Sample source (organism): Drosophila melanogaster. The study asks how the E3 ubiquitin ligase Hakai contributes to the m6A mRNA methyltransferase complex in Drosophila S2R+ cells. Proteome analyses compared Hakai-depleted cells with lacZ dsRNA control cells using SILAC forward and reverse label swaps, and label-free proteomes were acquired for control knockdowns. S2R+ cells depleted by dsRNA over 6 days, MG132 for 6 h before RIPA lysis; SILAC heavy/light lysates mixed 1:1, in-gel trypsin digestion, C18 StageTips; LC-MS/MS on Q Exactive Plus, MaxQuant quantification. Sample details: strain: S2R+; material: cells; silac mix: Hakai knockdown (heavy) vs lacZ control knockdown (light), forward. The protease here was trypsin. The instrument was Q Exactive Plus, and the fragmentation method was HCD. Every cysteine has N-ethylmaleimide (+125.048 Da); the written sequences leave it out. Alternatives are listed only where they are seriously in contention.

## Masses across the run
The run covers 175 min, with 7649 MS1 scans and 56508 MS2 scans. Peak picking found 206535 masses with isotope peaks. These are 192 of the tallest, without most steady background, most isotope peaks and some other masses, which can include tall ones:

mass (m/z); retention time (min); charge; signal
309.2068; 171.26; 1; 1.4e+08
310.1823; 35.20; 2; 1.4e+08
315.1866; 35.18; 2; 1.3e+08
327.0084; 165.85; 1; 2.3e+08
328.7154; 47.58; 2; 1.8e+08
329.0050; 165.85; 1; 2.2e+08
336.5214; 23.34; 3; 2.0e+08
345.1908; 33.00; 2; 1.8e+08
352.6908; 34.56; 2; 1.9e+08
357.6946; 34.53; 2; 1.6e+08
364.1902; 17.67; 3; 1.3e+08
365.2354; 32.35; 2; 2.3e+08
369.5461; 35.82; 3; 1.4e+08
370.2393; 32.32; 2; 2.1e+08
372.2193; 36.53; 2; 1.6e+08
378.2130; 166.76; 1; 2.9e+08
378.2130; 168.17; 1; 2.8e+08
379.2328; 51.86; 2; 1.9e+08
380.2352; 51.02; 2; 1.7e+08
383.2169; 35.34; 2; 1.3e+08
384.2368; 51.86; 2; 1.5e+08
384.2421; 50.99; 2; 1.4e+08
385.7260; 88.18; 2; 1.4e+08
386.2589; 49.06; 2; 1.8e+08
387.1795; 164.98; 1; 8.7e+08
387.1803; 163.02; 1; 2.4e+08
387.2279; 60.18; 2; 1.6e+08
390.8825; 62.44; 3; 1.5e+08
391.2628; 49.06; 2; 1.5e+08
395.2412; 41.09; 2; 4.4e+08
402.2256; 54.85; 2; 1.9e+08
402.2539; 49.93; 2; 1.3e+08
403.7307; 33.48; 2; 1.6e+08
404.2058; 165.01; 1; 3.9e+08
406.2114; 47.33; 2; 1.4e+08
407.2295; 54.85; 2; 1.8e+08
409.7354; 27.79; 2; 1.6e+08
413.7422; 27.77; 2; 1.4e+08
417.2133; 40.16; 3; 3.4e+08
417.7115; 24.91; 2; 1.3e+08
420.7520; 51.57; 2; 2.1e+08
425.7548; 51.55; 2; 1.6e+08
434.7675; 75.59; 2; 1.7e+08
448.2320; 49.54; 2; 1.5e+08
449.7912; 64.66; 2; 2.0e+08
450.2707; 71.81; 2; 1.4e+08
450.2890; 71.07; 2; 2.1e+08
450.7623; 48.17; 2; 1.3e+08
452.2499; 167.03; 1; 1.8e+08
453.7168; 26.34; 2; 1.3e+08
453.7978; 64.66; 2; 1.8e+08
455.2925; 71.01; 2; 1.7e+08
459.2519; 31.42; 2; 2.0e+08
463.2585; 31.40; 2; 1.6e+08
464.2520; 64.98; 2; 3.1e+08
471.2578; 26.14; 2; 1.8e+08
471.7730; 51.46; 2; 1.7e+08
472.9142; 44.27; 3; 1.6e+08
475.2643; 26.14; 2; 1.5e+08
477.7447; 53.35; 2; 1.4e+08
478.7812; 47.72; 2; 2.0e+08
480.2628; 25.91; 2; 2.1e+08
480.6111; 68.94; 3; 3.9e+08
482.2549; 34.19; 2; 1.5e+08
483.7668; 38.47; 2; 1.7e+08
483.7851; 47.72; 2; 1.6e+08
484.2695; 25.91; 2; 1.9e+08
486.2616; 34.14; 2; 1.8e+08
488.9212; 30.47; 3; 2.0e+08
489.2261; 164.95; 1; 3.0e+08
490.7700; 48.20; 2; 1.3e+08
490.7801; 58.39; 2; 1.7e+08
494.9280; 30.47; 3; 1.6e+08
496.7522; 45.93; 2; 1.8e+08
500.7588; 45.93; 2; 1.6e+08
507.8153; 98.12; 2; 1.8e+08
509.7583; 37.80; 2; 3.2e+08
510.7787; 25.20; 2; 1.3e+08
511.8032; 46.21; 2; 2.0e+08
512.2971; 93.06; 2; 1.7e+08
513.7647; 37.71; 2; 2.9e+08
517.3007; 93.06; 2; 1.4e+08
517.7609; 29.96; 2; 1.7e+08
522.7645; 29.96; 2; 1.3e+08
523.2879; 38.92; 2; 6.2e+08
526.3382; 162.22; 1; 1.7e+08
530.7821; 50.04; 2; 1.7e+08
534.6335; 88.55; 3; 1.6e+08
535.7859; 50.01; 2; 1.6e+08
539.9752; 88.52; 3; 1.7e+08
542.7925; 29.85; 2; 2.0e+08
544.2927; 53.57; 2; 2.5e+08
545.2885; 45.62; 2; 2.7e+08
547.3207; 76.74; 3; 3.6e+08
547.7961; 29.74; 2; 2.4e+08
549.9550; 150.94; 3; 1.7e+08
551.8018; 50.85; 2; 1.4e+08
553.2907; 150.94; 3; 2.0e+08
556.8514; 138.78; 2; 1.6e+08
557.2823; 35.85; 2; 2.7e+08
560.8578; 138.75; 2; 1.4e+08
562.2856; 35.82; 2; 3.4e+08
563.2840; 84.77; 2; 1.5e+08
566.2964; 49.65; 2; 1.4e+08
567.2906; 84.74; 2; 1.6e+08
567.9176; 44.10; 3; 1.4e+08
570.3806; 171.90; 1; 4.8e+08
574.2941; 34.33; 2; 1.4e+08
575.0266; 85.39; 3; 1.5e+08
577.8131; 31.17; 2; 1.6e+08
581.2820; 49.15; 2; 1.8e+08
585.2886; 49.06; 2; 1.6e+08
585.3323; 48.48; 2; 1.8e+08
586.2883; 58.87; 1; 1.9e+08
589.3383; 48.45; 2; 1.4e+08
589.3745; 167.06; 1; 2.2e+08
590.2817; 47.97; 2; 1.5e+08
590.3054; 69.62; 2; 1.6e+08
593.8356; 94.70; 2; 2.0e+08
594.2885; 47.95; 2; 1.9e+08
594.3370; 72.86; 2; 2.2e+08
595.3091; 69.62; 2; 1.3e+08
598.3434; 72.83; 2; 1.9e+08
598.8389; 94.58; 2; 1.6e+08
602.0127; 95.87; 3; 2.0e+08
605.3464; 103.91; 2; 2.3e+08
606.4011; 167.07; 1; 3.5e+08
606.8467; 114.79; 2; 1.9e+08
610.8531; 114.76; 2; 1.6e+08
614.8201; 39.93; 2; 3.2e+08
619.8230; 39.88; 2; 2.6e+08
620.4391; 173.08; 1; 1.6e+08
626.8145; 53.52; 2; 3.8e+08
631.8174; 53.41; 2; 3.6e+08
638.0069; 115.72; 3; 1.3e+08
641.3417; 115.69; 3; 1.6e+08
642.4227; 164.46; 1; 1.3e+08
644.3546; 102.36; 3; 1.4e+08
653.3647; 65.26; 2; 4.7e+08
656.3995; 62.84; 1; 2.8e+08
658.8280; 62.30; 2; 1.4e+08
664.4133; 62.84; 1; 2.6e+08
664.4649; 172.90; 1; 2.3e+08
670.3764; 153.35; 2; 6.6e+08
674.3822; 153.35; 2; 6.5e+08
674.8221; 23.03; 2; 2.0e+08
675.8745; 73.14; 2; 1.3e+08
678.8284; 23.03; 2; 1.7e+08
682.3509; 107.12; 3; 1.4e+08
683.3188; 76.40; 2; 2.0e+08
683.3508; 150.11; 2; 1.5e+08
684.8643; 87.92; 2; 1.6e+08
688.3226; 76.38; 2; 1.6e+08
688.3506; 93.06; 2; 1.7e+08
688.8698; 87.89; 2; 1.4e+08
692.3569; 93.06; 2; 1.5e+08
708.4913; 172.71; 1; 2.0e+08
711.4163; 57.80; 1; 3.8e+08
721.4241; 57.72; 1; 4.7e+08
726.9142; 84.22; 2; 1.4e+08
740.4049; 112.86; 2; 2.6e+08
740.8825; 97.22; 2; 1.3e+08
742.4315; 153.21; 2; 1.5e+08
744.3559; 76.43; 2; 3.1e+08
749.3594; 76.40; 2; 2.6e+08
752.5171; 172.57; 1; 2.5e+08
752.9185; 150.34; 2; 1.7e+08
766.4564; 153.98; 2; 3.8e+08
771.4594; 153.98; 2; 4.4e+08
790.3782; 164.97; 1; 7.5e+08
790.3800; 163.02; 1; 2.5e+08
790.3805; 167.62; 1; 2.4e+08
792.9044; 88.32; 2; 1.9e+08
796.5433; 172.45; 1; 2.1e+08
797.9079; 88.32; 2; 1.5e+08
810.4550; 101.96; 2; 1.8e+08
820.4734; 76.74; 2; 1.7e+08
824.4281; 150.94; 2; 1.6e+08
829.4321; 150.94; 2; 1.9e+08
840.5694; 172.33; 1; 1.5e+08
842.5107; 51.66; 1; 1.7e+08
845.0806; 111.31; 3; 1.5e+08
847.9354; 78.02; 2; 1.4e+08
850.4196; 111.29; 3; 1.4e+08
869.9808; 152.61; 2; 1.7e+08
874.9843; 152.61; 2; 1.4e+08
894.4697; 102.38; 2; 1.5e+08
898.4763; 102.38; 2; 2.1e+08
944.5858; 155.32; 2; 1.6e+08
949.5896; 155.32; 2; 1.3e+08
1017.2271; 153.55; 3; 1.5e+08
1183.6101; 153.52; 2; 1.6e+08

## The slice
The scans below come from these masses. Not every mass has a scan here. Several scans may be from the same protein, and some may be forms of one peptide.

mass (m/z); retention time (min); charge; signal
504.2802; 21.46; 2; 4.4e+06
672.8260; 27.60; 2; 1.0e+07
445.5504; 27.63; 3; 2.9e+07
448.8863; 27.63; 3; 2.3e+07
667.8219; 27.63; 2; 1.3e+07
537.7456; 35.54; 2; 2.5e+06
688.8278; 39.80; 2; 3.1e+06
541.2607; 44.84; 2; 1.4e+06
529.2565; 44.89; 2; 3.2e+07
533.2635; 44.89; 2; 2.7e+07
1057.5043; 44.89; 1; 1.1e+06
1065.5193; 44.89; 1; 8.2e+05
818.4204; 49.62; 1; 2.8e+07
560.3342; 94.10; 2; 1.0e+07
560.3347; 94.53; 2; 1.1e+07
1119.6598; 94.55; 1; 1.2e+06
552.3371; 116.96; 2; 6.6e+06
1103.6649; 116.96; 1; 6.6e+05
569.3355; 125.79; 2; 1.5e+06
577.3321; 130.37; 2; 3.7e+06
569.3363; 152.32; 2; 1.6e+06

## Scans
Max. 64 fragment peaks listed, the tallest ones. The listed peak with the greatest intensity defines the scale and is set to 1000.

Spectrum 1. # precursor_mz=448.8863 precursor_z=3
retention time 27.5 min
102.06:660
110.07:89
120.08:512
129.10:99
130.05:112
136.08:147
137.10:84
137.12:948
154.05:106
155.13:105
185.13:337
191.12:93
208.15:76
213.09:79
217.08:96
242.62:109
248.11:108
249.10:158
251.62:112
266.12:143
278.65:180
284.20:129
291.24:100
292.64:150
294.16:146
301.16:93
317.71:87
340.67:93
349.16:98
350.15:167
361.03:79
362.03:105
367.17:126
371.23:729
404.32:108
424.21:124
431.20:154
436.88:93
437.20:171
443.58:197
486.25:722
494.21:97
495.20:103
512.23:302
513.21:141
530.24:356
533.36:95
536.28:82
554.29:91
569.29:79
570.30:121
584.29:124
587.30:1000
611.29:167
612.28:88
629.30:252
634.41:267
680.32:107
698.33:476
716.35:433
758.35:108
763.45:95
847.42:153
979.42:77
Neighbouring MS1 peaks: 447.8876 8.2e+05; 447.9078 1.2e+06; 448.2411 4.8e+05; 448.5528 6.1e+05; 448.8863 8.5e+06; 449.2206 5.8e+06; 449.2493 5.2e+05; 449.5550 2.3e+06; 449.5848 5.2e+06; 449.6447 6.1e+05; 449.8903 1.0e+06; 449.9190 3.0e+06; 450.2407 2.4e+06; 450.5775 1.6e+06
Candidate sequences:
#1 QHTYVETDSVR(+10.01) (confident)
Marked peaks:
185.13 y1
284.20 y2
371.23 y3
486.25 y4
587.30 y5
294.16 y5++
716.35 y6
266.12 b2
367.17 b3
530.24 b4
629.30 b5
758.35 b6
569.29 y5-H2O
698.33 y6-H2O
248.11 b2-H2O
249.10 b2-NH3
349.16 b3-H2O
350.15 b3-NH3
512.23 b4-H2O
513.21 b4-NH3
611.29 b5-H2O
612.28 b5-NH3
217.08 internal TD
102.06 imm(E)
110.07 imm(H)
136.08 imm(Y)

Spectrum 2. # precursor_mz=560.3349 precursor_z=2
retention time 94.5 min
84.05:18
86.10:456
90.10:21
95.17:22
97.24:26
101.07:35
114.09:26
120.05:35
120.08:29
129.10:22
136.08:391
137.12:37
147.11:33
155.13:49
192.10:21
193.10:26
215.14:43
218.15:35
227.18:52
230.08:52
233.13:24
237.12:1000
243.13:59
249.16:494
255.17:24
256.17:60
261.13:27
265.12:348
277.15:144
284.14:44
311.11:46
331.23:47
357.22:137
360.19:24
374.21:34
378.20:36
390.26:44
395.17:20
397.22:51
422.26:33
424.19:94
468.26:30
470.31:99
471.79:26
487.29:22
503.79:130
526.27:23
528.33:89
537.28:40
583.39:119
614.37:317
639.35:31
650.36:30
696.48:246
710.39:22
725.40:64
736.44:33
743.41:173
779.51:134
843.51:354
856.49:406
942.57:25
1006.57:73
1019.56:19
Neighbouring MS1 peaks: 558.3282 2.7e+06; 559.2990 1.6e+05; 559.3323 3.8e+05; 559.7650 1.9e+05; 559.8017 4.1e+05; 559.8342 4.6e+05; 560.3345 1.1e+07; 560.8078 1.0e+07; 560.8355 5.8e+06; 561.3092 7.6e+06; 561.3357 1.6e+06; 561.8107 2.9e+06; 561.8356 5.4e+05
Candidate sequences:
#1 LYM(+15.99)LLITTK(+8.01) (confident)
Marked peaks:
155.13 y1
256.17 y2
357.22 y3
470.31 y4
583.39 y5
696.48 y6
843.51 y7
422.26 y7++
1006.57 y8
503.79 y8++
277.15 b2
424.19 b3
537.28 b4
650.36 b5
137.12 y1-H2O
779.51 y7-CH4SO
390.26 y7-CH4SO++
942.57 y8-CH4SO
471.79 y8-CH4SO++
360.19 b3-CH4SO
249.16 a2
528.33 precursor-CH4SO++
215.14 internal IT
227.18 internal LL
233.13 internal M(+15.99)L-CO
261.13 internal M(+15.99)L
311.11 internal YM(+15.99)
374.21 internal M(+15.99)LL
487.29 internal M(+15.99)LLI
86.10 imm(L/I)
136.08 imm(Y)

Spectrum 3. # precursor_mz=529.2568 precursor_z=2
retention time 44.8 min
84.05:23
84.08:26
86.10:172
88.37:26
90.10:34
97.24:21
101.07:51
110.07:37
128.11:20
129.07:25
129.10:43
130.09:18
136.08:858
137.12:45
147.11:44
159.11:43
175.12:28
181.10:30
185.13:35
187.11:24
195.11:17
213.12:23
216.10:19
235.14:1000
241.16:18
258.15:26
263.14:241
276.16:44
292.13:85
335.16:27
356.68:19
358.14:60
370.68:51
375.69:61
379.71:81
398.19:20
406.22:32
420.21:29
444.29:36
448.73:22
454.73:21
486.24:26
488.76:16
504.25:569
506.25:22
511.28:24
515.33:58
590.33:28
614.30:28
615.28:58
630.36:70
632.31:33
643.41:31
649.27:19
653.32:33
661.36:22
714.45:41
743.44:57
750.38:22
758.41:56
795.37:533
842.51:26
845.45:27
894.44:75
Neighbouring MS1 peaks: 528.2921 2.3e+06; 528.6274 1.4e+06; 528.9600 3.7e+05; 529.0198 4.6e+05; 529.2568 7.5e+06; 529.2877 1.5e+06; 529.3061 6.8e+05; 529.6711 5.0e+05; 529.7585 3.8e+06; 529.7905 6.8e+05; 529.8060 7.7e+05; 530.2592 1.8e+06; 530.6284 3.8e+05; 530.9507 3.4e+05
Candidate sequences:
#1 YVYQPMEK (confident)
Marked peaks:
147.11 y1
276.16 y2
504.25 y4
632.31 y5
795.37 y6
398.19 y6++
894.44 y7
263.14 b2
129.10 y1-H2O
130.09 y1-NH3
258.15 y2-H2O
486.24 y4-H2O
614.30 y5-H2O
615.28 y5-NH3
235.14 a2
292.13 internal YQ
358.14 internal PME
84.05 imm(E-H2O)
84.08 imm(K-NH3)
101.07 imm(Q)
136.08 imm(Y)

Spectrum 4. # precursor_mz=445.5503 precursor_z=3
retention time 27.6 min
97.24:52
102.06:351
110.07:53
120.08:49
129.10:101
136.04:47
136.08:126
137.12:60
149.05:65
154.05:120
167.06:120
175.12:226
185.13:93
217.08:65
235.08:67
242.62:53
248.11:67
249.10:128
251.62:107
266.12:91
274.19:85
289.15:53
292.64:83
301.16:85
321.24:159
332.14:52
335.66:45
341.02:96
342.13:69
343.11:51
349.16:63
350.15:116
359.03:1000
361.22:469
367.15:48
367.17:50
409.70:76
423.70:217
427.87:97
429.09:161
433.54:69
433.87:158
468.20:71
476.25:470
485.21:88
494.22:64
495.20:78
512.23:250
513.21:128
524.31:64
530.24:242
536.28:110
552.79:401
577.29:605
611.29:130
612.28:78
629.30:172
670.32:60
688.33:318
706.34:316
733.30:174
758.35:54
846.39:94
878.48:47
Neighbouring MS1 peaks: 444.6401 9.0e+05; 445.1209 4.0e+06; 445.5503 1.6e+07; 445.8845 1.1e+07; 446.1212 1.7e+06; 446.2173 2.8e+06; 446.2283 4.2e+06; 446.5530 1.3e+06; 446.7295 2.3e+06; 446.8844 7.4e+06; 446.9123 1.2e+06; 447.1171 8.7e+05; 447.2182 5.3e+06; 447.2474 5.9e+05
Against scan 1, the neutral mass is about 10.01 Da lighter. Shared peaks include that scan's b2, b3, b4, b5 and b6. Moved by the same mass: scan 1's y1 to 175.12, y2 to 274.19, y3 to 361.22, y4 to 476.25, y5 to 577.29.
Candidate sequences:
#1 QHTYVETDSVR (confident)
Marked peaks:
175.12 y1
274.19 y2
361.22 y3
476.25 y4
577.29 y5
289.15 y5++
706.34 y6
266.12 b2
367.17 b3
530.24 b4
629.30 b5
758.35 b6
688.33 y6-H2O
248.11 b2-H2O
249.10 b2-NH3
349.16 b3-H2O
350.15 b3-NH3
512.23 b4-H2O
513.21 b4-NH3
611.29 b5-H2O
612.28 b5-NH3
217.08 internal TD
102.06 imm(E)
110.07 imm(H)
136.08 imm(Y)

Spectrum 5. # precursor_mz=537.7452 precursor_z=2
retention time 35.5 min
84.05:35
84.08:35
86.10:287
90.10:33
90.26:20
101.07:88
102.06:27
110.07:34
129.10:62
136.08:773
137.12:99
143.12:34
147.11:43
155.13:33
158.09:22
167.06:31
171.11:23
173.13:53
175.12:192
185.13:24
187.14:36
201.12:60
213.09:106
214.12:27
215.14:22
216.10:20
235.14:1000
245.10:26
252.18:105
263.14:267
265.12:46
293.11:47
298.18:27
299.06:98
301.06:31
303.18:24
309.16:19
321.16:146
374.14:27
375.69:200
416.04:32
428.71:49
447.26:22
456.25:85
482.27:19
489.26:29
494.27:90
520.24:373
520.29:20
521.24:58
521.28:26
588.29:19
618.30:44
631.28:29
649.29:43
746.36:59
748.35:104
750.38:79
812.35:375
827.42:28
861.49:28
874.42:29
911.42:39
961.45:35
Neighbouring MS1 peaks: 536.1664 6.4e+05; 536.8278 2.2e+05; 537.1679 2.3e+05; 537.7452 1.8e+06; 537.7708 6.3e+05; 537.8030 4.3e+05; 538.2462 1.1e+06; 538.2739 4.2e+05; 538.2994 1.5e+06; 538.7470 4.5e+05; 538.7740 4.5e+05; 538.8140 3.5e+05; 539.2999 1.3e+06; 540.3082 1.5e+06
Compared with scan 3, this peptide measures about 16.98 Da heavier. Recurring here: scan 3's b2 and y1. Shifted by that mass: scan 3's y5 to 649.29, y6 to 812.35, y7 to 911.42.
Candidate sequences:
#1 YVYQ(+0.98)PM(+15.99)EK (confident)
Marked peaks:
147.11 y1
520.24 y4
649.29 y5
812.35 y6
911.42 y7
263.14 b2
129.10 y1-H2O
456.25 y4-CH4SO
631.28 y5-H2O
748.35 y6-CH4SO
235.14 a2
245.10 internal PM(+15.99)
265.12 internal YQ(+0.98)-CO
293.11 internal YQ(+0.98)
374.14 internal Q(+0.98)PM(+15.99)
84.05 imm(E-H2O)
84.08 imm(K-NH3)
102.06 imm(E)
136.08 imm(Y)

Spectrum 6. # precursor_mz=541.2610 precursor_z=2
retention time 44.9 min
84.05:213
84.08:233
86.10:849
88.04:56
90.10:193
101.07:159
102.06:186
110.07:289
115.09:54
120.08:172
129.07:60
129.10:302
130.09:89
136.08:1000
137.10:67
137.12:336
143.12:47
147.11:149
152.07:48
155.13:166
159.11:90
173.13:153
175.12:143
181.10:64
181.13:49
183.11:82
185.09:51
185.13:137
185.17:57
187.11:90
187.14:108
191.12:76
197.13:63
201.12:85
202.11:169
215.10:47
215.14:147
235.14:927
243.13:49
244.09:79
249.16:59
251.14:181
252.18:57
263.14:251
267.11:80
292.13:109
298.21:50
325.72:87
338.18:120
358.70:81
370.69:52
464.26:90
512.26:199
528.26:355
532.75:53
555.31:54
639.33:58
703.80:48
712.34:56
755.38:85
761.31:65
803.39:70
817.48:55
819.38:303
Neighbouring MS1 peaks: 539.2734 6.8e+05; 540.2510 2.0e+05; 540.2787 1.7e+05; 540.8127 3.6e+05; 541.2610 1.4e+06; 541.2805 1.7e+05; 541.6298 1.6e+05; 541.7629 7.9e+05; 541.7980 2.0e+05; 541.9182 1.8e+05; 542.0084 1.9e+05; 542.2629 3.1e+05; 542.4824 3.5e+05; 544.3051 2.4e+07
Candidate sequences:
#1 YVYQPM(+15.99)EK(+8.01) (unlikely)
Marked peaks:
155.13 y1
528.26 y4
819.38 y6
263.14 b2
137.12 y1-H2O
464.26 y4-CH4SO
755.38 y6-CH4SO
235.14 a2
532.75 precursor-NH3++
84.05 imm(E-H2O)
101.07 imm(Q)
102.06 imm(E)
136.08 imm(Y)

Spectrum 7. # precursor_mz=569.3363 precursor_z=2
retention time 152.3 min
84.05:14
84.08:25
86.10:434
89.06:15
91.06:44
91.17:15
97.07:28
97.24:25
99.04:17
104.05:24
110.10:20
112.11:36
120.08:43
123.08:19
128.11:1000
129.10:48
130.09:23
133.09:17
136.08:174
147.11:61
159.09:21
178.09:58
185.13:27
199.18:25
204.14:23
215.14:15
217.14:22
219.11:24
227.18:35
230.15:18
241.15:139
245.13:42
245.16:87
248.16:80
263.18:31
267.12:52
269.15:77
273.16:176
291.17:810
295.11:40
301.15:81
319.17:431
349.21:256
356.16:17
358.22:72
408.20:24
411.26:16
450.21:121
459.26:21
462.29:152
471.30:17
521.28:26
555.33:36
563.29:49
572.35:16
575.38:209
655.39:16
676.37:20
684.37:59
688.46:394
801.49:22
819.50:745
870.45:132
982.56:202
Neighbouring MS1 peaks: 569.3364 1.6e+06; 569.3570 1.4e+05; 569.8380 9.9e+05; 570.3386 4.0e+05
Candidate sequences:
#1 (+42.01)-LYMLLITTK (likely)
Marked peaks:
147.11 y1
248.16 y2
349.21 y3
462.29 y4
575.38 y5
688.46 y6
819.50 y7
982.56 y8
319.17 b2
450.21 b3
563.29 b4
676.37 b5
129.10 y1-H2O
130.09 y1-NH3
230.15 y2-H2O
801.49 y7-H2O
301.15 b2-H2O
128.11 a1
291.17 a2
199.18 internal LL-CO
215.14 internal IT
217.14 internal ML-CO
227.18 internal LL
245.13 internal ML
267.12 internal YM-CO
295.11 internal YM
358.22 internal MLL
408.20 internal YML
471.30 internal MLLI
521.28 internal YMLL
84.08 imm(K-NH3)
86.10 imm(L/I)
104.05 imm(M)
136.08 imm(Y)

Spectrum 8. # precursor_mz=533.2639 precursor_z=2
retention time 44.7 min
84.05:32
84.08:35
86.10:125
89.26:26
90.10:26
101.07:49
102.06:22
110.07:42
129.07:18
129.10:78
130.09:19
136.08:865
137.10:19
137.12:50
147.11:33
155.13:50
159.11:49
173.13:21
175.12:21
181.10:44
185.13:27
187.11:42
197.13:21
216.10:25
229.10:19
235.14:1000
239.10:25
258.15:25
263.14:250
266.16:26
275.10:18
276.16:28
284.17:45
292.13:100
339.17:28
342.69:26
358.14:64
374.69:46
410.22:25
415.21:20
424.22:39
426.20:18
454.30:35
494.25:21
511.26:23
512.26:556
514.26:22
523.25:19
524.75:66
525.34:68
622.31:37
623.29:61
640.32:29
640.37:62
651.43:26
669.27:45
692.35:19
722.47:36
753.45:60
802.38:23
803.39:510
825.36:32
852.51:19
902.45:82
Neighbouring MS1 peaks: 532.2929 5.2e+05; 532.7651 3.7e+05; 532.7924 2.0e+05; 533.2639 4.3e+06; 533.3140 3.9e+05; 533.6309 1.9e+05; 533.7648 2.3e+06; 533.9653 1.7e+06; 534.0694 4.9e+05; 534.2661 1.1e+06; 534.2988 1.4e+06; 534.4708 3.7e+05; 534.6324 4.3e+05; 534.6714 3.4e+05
Compared with scan 3, the neutral mass is about 8.01 Da heavier. Recurring here: that scan's b2. Moved by the same mass: that scan's y1 to 155.13, y2 to 284.17, y4 to 512.26, y5 to 640.32, y6 to 803.39.
Candidate sequences:
#1 YVYQPMEK(+8.01) (confident)
Marked peaks:
155.13 y1
284.17 y2
415.21 y3
512.26 y4
640.32 y5
803.39 y6
902.45 y7
263.14 b2
426.20 b3
137.12 y1-H2O
266.16 y2-H2O
494.25 y4-H2O
622.31 y5-H2O
623.29 y5-NH3
235.14 a2
524.75 precursor-NH3++
229.10 internal PM
292.13 internal YQ
358.14 internal PME
84.05 imm(E-H2O)
101.07 imm(Q)
102.06 imm(E)
136.08 imm(Y)

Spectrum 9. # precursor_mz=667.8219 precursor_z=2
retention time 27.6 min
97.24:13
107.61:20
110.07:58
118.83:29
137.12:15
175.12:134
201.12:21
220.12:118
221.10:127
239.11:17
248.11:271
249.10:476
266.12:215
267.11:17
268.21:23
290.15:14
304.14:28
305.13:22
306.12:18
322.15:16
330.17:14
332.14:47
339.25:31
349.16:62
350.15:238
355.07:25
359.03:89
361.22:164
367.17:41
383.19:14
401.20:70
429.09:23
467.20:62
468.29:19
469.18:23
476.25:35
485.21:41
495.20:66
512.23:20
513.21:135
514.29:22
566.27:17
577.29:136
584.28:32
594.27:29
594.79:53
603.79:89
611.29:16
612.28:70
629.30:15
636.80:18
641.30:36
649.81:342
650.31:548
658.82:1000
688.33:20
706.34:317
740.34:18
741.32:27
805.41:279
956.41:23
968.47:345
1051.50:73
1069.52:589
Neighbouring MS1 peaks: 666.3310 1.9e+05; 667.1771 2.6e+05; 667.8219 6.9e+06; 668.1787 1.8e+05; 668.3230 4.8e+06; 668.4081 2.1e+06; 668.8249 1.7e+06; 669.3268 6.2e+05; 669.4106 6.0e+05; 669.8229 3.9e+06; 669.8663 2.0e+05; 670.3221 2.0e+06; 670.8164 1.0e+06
The same neutral mass as scan 4, at another charge and at about the same time. The peaks in common include scan 4's b2, b3, b5, y1, y3, y4, y5 and y6.
Candidate sequences:
#1 QHTYVETDSVR (confident)
Marked peaks:
175.12 y1
361.22 y3
476.25 y4
577.29 y5
706.34 y6
805.41 y7
968.47 y8
1069.52 y9
603.79 y10++
266.12 b2
367.17 b3
629.30 b5
688.33 y6-H2O
1051.50 y9-H2O
594.79 y10-H2O++
248.11 b2-H2O
249.10 b2-NH3
349.16 b3-H2O
350.15 b3-NH3
512.23 b4-H2O
513.21 b4-NH3
611.29 b5-H2O
612.28 b5-NH3
740.34 b6-H2O
741.32 b6-NH3
956.41 b8-H2O
658.82 precursor-H2O++
221.10 internal HT-H2O
239.11 internal HT
330.17 internal VET
110.07 imm(H)

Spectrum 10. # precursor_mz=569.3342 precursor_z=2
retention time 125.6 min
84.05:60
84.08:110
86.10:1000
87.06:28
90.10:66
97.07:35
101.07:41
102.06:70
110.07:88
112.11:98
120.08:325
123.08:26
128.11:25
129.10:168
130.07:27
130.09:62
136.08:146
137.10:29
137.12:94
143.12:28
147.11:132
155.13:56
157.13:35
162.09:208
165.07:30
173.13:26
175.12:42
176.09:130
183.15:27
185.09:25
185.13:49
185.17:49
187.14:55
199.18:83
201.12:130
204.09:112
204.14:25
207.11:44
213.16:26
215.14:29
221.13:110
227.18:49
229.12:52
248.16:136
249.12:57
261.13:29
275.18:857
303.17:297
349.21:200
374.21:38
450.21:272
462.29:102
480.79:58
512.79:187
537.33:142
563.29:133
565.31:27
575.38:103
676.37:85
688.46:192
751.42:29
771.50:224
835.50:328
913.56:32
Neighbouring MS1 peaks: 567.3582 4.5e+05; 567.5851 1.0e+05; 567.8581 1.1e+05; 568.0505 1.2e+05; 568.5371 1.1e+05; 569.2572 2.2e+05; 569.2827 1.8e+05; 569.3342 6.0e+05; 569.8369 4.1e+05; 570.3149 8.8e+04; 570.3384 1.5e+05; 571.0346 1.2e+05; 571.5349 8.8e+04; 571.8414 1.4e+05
Candidate sequences:
#1 (+26.02)-LYM(+15.99)LLITTK (probable)
Marked peaks:
147.11 y1
248.16 y2
349.21 y3
462.29 y4
575.38 y5
688.46 y6
835.50 y7
303.17 b2
450.21 b3
563.29 b4
676.37 b5
129.10 y1-H2O
130.09 y1-NH3
771.50 y7-CH4SO
112.11 a1
275.18 a2
537.33 precursor-CH4SO++
187.14 internal IT-CO
199.18 internal LL-CO
215.14 internal IT
227.18 internal LL
261.13 internal M(+15.99)L
374.21 internal M(+15.99)LL
84.08 imm(K-NH3)
86.10 imm(L/I)
136.08 imm(Y)

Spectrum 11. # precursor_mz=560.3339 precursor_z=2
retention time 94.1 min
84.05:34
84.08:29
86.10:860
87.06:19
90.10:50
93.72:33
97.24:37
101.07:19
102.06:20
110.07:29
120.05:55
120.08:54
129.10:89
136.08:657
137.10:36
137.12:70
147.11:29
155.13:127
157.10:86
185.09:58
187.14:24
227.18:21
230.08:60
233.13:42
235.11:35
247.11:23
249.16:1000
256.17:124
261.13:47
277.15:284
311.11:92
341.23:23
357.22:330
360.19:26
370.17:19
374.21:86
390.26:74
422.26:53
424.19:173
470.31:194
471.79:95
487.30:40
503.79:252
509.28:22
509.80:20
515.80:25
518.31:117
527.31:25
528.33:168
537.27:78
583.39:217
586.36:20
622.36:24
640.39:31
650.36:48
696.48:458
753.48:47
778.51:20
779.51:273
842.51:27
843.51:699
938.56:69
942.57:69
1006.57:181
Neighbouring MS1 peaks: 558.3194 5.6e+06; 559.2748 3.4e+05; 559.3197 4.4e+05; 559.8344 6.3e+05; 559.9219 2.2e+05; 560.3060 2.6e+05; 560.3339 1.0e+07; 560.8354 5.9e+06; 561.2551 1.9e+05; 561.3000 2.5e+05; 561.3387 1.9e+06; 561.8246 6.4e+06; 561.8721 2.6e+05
Same precursor as scan 2 and at about the same time. Shared peaks include scan 2's y3, y4, y5, y6, y7, y7++, y8 and y8++.
Candidate sequences:
#1 LYM(+15.99)LLITTK(+8.01) (confident)
Marked peaks:
155.13 y1
256.17 y2
357.22 y3
470.31 y4
583.39 y5
696.48 y6
843.51 y7
422.26 y7++
1006.57 y8
503.79 y8++
277.15 b2
424.19 b3
537.27 b4
650.36 b5
137.12 y1-H2O
779.51 y7-CH4SO
390.26 y7-CH4SO++
942.57 y8-CH4SO
471.79 y8-CH4SO++
360.19 b3-CH4SO
586.36 b5-CH4SO
249.16 a2
509.28 a4
622.36 a5
528.33 precursor-CH4SO++
227.18 internal LL
233.13 internal M(+15.99)L-CO
261.13 internal M(+15.99)L
311.11 internal YM(+15.99)
374.21 internal M(+15.99)LL
487.30 internal M(+15.99)LLI
86.10 imm(L/I)
136.08 imm(Y)

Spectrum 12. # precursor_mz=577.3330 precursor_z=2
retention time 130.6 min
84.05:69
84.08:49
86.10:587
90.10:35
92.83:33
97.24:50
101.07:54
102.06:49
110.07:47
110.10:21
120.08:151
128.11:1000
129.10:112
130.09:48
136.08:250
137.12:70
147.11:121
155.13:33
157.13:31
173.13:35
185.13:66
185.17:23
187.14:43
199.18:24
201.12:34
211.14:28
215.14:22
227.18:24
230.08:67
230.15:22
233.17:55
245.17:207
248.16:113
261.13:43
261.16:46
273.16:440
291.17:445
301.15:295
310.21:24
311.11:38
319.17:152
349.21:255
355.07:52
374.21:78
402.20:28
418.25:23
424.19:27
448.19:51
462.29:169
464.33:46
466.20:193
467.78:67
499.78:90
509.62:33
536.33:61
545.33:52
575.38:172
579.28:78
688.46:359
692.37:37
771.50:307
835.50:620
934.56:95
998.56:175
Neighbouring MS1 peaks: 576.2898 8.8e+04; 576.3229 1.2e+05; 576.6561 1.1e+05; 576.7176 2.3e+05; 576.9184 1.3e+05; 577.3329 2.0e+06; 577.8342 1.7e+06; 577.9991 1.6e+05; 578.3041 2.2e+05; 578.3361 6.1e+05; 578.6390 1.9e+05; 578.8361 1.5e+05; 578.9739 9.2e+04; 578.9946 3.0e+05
Against scan 10, the neutral mass is about 16.00 Da heavier. Recurring here: that scan's y1, y2, y3, y4, y5, y6 and y7. Shifted by that mass: that scan's b2 to 319.17, b3 to 466.20, b4 to 579.28, b5 to 692.37.
Candidate sequences:
#1 (+42.01)-LYM(+15.99)LLITTK (likely)
Marked peaks:
147.11 y1
248.16 y2
349.21 y3
462.29 y4
575.38 y5
688.46 y6
835.50 y7
418.25 y7++
998.56 y8
499.78 y8++
319.17 b2
466.20 b3
579.28 b4
692.37 b5
129.10 y1-H2O
130.09 y1-NH3
230.15 y2-H2O
771.50 y7-CH4SO
934.56 y8-CH4SO
467.78 y8-CH4SO++
301.15 b2-H2O
402.20 b3-CH4SO
448.19 b3-H2O
128.11 a1
291.17 a2
545.33 precursor-CH4SO++
187.14 internal IT-CO
199.18 internal LL-CO
215.14 internal IT
227.18 internal LL
261.13 internal M(+15.99)L
311.11 internal YM(+15.99)
374.21 internal M(+15.99)LL
424.19 internal YM(+15.99)L
84.08 imm(K-NH3)
86.10 imm(L/I)
136.08 imm(Y)

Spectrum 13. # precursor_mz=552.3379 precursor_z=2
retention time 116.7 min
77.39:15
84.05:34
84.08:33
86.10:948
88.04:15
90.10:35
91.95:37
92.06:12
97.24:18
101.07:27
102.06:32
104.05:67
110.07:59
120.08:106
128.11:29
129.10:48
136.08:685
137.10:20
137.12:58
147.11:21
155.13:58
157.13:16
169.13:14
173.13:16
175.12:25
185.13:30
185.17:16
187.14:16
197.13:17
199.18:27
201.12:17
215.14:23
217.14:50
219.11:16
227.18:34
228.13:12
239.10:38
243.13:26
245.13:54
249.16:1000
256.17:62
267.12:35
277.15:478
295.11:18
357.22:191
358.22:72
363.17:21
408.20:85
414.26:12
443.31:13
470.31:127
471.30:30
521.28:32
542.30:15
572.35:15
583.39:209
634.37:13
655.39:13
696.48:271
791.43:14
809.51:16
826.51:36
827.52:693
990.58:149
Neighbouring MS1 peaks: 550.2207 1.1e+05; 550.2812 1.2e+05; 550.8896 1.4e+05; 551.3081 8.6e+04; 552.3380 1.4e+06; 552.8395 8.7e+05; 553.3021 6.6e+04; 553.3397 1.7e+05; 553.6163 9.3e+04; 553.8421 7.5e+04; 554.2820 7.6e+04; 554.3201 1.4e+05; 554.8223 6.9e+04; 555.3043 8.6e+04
Against scan 11, this peptide measures about 15.99 Da lighter. The peaks in common include that scan's b2, y1, y2, y3, y4, y5 and y6. Shifted by that mass, divided by the ion's charge: that scan's b3 to 408.20, b4 to 521.28, b5 to 634.37, y7 to 827.52, y7++ to 414.26.
Candidate sequences:
#1 LYMLLITTK(+8.01) (confident)
Marked peaks:
155.13 y1
256.17 y2
357.22 y3
470.31 y4
583.39 y5
696.48 y6
827.52 y7
414.26 y7++
990.58 y8
277.15 b2
408.20 b3
521.28 b4
634.37 b5
137.12 y1-H2O
809.51 y7-H2O
249.16 a2
187.14 internal IT-CO
197.13 internal IT-H2O
199.18 internal LL-CO
215.14 internal IT
217.14 internal ML-CO
227.18 internal LL
245.13 internal ML
267.12 internal YM-CO
295.11 internal YM
358.22 internal MLL
471.30 internal MLLI
86.10 imm(L/I)
104.05 imm(M)
136.08 imm(Y)

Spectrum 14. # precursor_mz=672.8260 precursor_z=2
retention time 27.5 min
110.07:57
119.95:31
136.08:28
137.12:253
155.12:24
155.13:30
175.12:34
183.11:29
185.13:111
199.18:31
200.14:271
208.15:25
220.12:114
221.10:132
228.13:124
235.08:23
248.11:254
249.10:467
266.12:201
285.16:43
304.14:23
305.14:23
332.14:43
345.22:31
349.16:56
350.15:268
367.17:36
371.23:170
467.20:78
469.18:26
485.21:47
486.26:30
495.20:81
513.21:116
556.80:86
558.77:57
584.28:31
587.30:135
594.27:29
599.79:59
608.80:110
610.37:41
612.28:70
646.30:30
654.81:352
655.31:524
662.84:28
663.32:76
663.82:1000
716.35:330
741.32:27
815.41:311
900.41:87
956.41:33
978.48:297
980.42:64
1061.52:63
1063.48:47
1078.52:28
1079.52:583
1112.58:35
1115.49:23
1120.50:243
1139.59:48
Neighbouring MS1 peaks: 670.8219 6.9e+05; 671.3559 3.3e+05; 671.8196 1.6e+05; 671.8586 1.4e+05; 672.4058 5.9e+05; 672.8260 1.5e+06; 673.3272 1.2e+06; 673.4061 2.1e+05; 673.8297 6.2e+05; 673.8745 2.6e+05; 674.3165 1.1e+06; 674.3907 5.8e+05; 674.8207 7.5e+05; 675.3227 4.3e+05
Same neutral mass as scan 1, in a different charge state and at about the same time. Recurring here: scan 1's b2, b3, y1, y3, y4, y5 and y6.
Candidate sequences:
#1 QHTYVETDSVR(+10.01) (confident)
Marked peaks:
185.13 y1
371.23 y3
486.26 y4
587.30 y5
716.35 y6
815.41 y7
978.48 y8
1079.52 y9
608.80 y10++
266.12 b2
367.17 b3
1061.52 y9-H2O
599.79 y10-H2O++
248.11 b2-H2O
249.10 b2-NH3
349.16 b3-H2O
350.15 b3-NH3
513.21 b4-NH3
612.28 b5-NH3
741.32 b6-NH3
956.41 b8-H2O
663.82 precursor-H2O++
110.07 imm(H)
136.08 imm(Y)

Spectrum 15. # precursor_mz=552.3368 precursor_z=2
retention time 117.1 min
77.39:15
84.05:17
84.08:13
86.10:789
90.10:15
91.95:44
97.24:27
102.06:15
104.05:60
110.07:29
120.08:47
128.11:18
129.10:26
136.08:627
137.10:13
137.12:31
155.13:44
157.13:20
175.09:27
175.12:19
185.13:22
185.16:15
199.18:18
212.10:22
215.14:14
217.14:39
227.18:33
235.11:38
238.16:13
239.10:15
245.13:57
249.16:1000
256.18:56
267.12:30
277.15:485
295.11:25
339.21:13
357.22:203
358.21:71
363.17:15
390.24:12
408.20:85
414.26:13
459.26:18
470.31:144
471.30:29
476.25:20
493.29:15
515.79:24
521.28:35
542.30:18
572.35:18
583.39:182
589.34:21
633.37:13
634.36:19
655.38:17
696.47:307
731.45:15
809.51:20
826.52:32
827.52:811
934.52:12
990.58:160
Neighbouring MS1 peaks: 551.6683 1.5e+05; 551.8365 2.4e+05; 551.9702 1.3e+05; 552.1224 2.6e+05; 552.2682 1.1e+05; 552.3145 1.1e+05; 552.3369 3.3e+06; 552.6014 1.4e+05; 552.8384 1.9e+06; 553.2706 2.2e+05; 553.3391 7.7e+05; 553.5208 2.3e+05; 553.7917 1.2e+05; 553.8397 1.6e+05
The same precursor as scan 13 and at about the same time. Recurring here: that scan's y2, y3, y4, y5, y6, y7, y7++ and y8.
Candidate sequences:
#1 LYMLLITTK(+8.01) (confident)
Marked peaks:
155.13 y1
256.18 y2
357.22 y3
470.31 y4
583.39 y5
696.47 y6
827.52 y7
414.26 y7++
990.58 y8
277.15 b2
408.20 b3
521.28 b4
634.36 b5
137.12 y1-H2O
238.16 y2-H2O
339.21 y3-H2O
809.51 y7-H2O
249.16 a2
493.29 a4
199.18 internal LL-CO
215.14 internal IT
217.14 internal ML-CO
227.18 internal LL
245.13 internal ML
267.12 internal YM-CO
295.11 internal YM
358.21 internal MLL
471.30 internal MLLI
86.10 imm(L/I)
104.05 imm(M)
136.08 imm(Y)

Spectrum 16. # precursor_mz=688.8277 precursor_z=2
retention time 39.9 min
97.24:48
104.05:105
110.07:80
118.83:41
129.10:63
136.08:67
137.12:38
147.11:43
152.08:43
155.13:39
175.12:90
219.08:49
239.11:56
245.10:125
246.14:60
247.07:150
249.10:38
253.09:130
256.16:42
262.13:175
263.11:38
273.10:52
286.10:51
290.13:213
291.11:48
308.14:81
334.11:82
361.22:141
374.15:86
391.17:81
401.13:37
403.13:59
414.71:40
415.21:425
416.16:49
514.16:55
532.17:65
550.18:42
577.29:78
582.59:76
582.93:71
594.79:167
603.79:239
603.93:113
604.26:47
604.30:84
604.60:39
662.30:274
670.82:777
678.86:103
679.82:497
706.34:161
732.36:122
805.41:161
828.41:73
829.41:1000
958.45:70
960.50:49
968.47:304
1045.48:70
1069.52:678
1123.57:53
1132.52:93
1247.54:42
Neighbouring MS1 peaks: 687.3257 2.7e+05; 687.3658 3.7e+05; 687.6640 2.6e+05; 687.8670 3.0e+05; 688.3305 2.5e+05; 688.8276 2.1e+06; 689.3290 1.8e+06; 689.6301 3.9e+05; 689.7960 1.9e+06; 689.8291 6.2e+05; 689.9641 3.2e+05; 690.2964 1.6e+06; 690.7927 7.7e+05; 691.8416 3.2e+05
Relative to scan 9, this peptide measures about 42.01 Da heavier. Shared peaks include scan 9's y1, y3, y5, y6, y7, y8, y9 and y10++. Shifted by that mass: that scan's b2 to 308.14.
Candidate sequences:
#1 (+42.01)-QHTYVETDSVR (likely)
Marked peaks:
175.12 y1
361.22 y3
577.29 y5
706.34 y6
805.41 y7
968.47 y8
1069.52 y9
603.79 y10++
308.14 b2
594.79 y10-H2O++
290.13 b2-H2O
291.11 b2-NH3
391.17 b3-H2O
679.82 precursor-H2O++
110.07 imm(H)
136.08 imm(Y)

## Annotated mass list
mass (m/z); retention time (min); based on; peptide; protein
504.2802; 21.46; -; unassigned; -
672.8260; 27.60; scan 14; QHTYVETDSVR(+10.01); deltaCOP
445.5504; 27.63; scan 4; QHTYVETDSVR; deltaCOP
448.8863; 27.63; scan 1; QHTYVETDSVR(+10.01); deltaCOP
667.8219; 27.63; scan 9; QHTYVETDSVR; deltaCOP
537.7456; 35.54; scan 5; YVYQ(+0.98)PM(+15.99)EK; deltaCOP
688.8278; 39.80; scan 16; (+42.01)-QHTYVETDSVR (uncertain); deltaCOP, if the peptide is right
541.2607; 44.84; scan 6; YVYQPM(+15.99)EK(+8.01) (only a guess); deltaCOP, if the peptide is right
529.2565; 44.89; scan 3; YVYQPMEK; deltaCOP
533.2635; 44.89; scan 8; YVYQPMEK(+8.01); deltaCOP
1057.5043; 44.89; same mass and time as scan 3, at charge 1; YVYQPMEK; deltaCOP
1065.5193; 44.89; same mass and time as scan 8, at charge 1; YVYQPMEK(+8.01); deltaCOP
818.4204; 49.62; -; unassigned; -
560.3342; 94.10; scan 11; LYM(+15.99)LLITTK(+8.01); deltaCOP
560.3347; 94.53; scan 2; LYM(+15.99)LLITTK(+8.01); deltaCOP
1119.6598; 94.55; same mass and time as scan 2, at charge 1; LYM(+15.99)LLITTK(+8.01); deltaCOP
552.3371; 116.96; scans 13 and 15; LYMLLITTK(+8.01); deltaCOP
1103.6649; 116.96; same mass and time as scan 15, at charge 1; LYMLLITTK(+8.01); deltaCOP
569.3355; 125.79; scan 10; (+26.02)-LYM(+15.99)LLITTK; deltaCOP
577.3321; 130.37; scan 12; (+42.01)-LYM(+15.99)LLITTK (uncertain); deltaCOP, if the peptide is right
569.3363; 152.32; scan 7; (+42.01)-LYMLLITTK (uncertain); deltaCOP, if the peptide is right

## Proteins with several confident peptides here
- Scans 1, 2, 3, 4, 5, 8, 9, 10, 11, 13, 14 and 15: 3 peptides of Coatomer subunit delta (deltaCOP, Q9W555). These scans cover residues 45-72 of its 532 residues. Scans 6, 7, 12 and 16 may belong here too.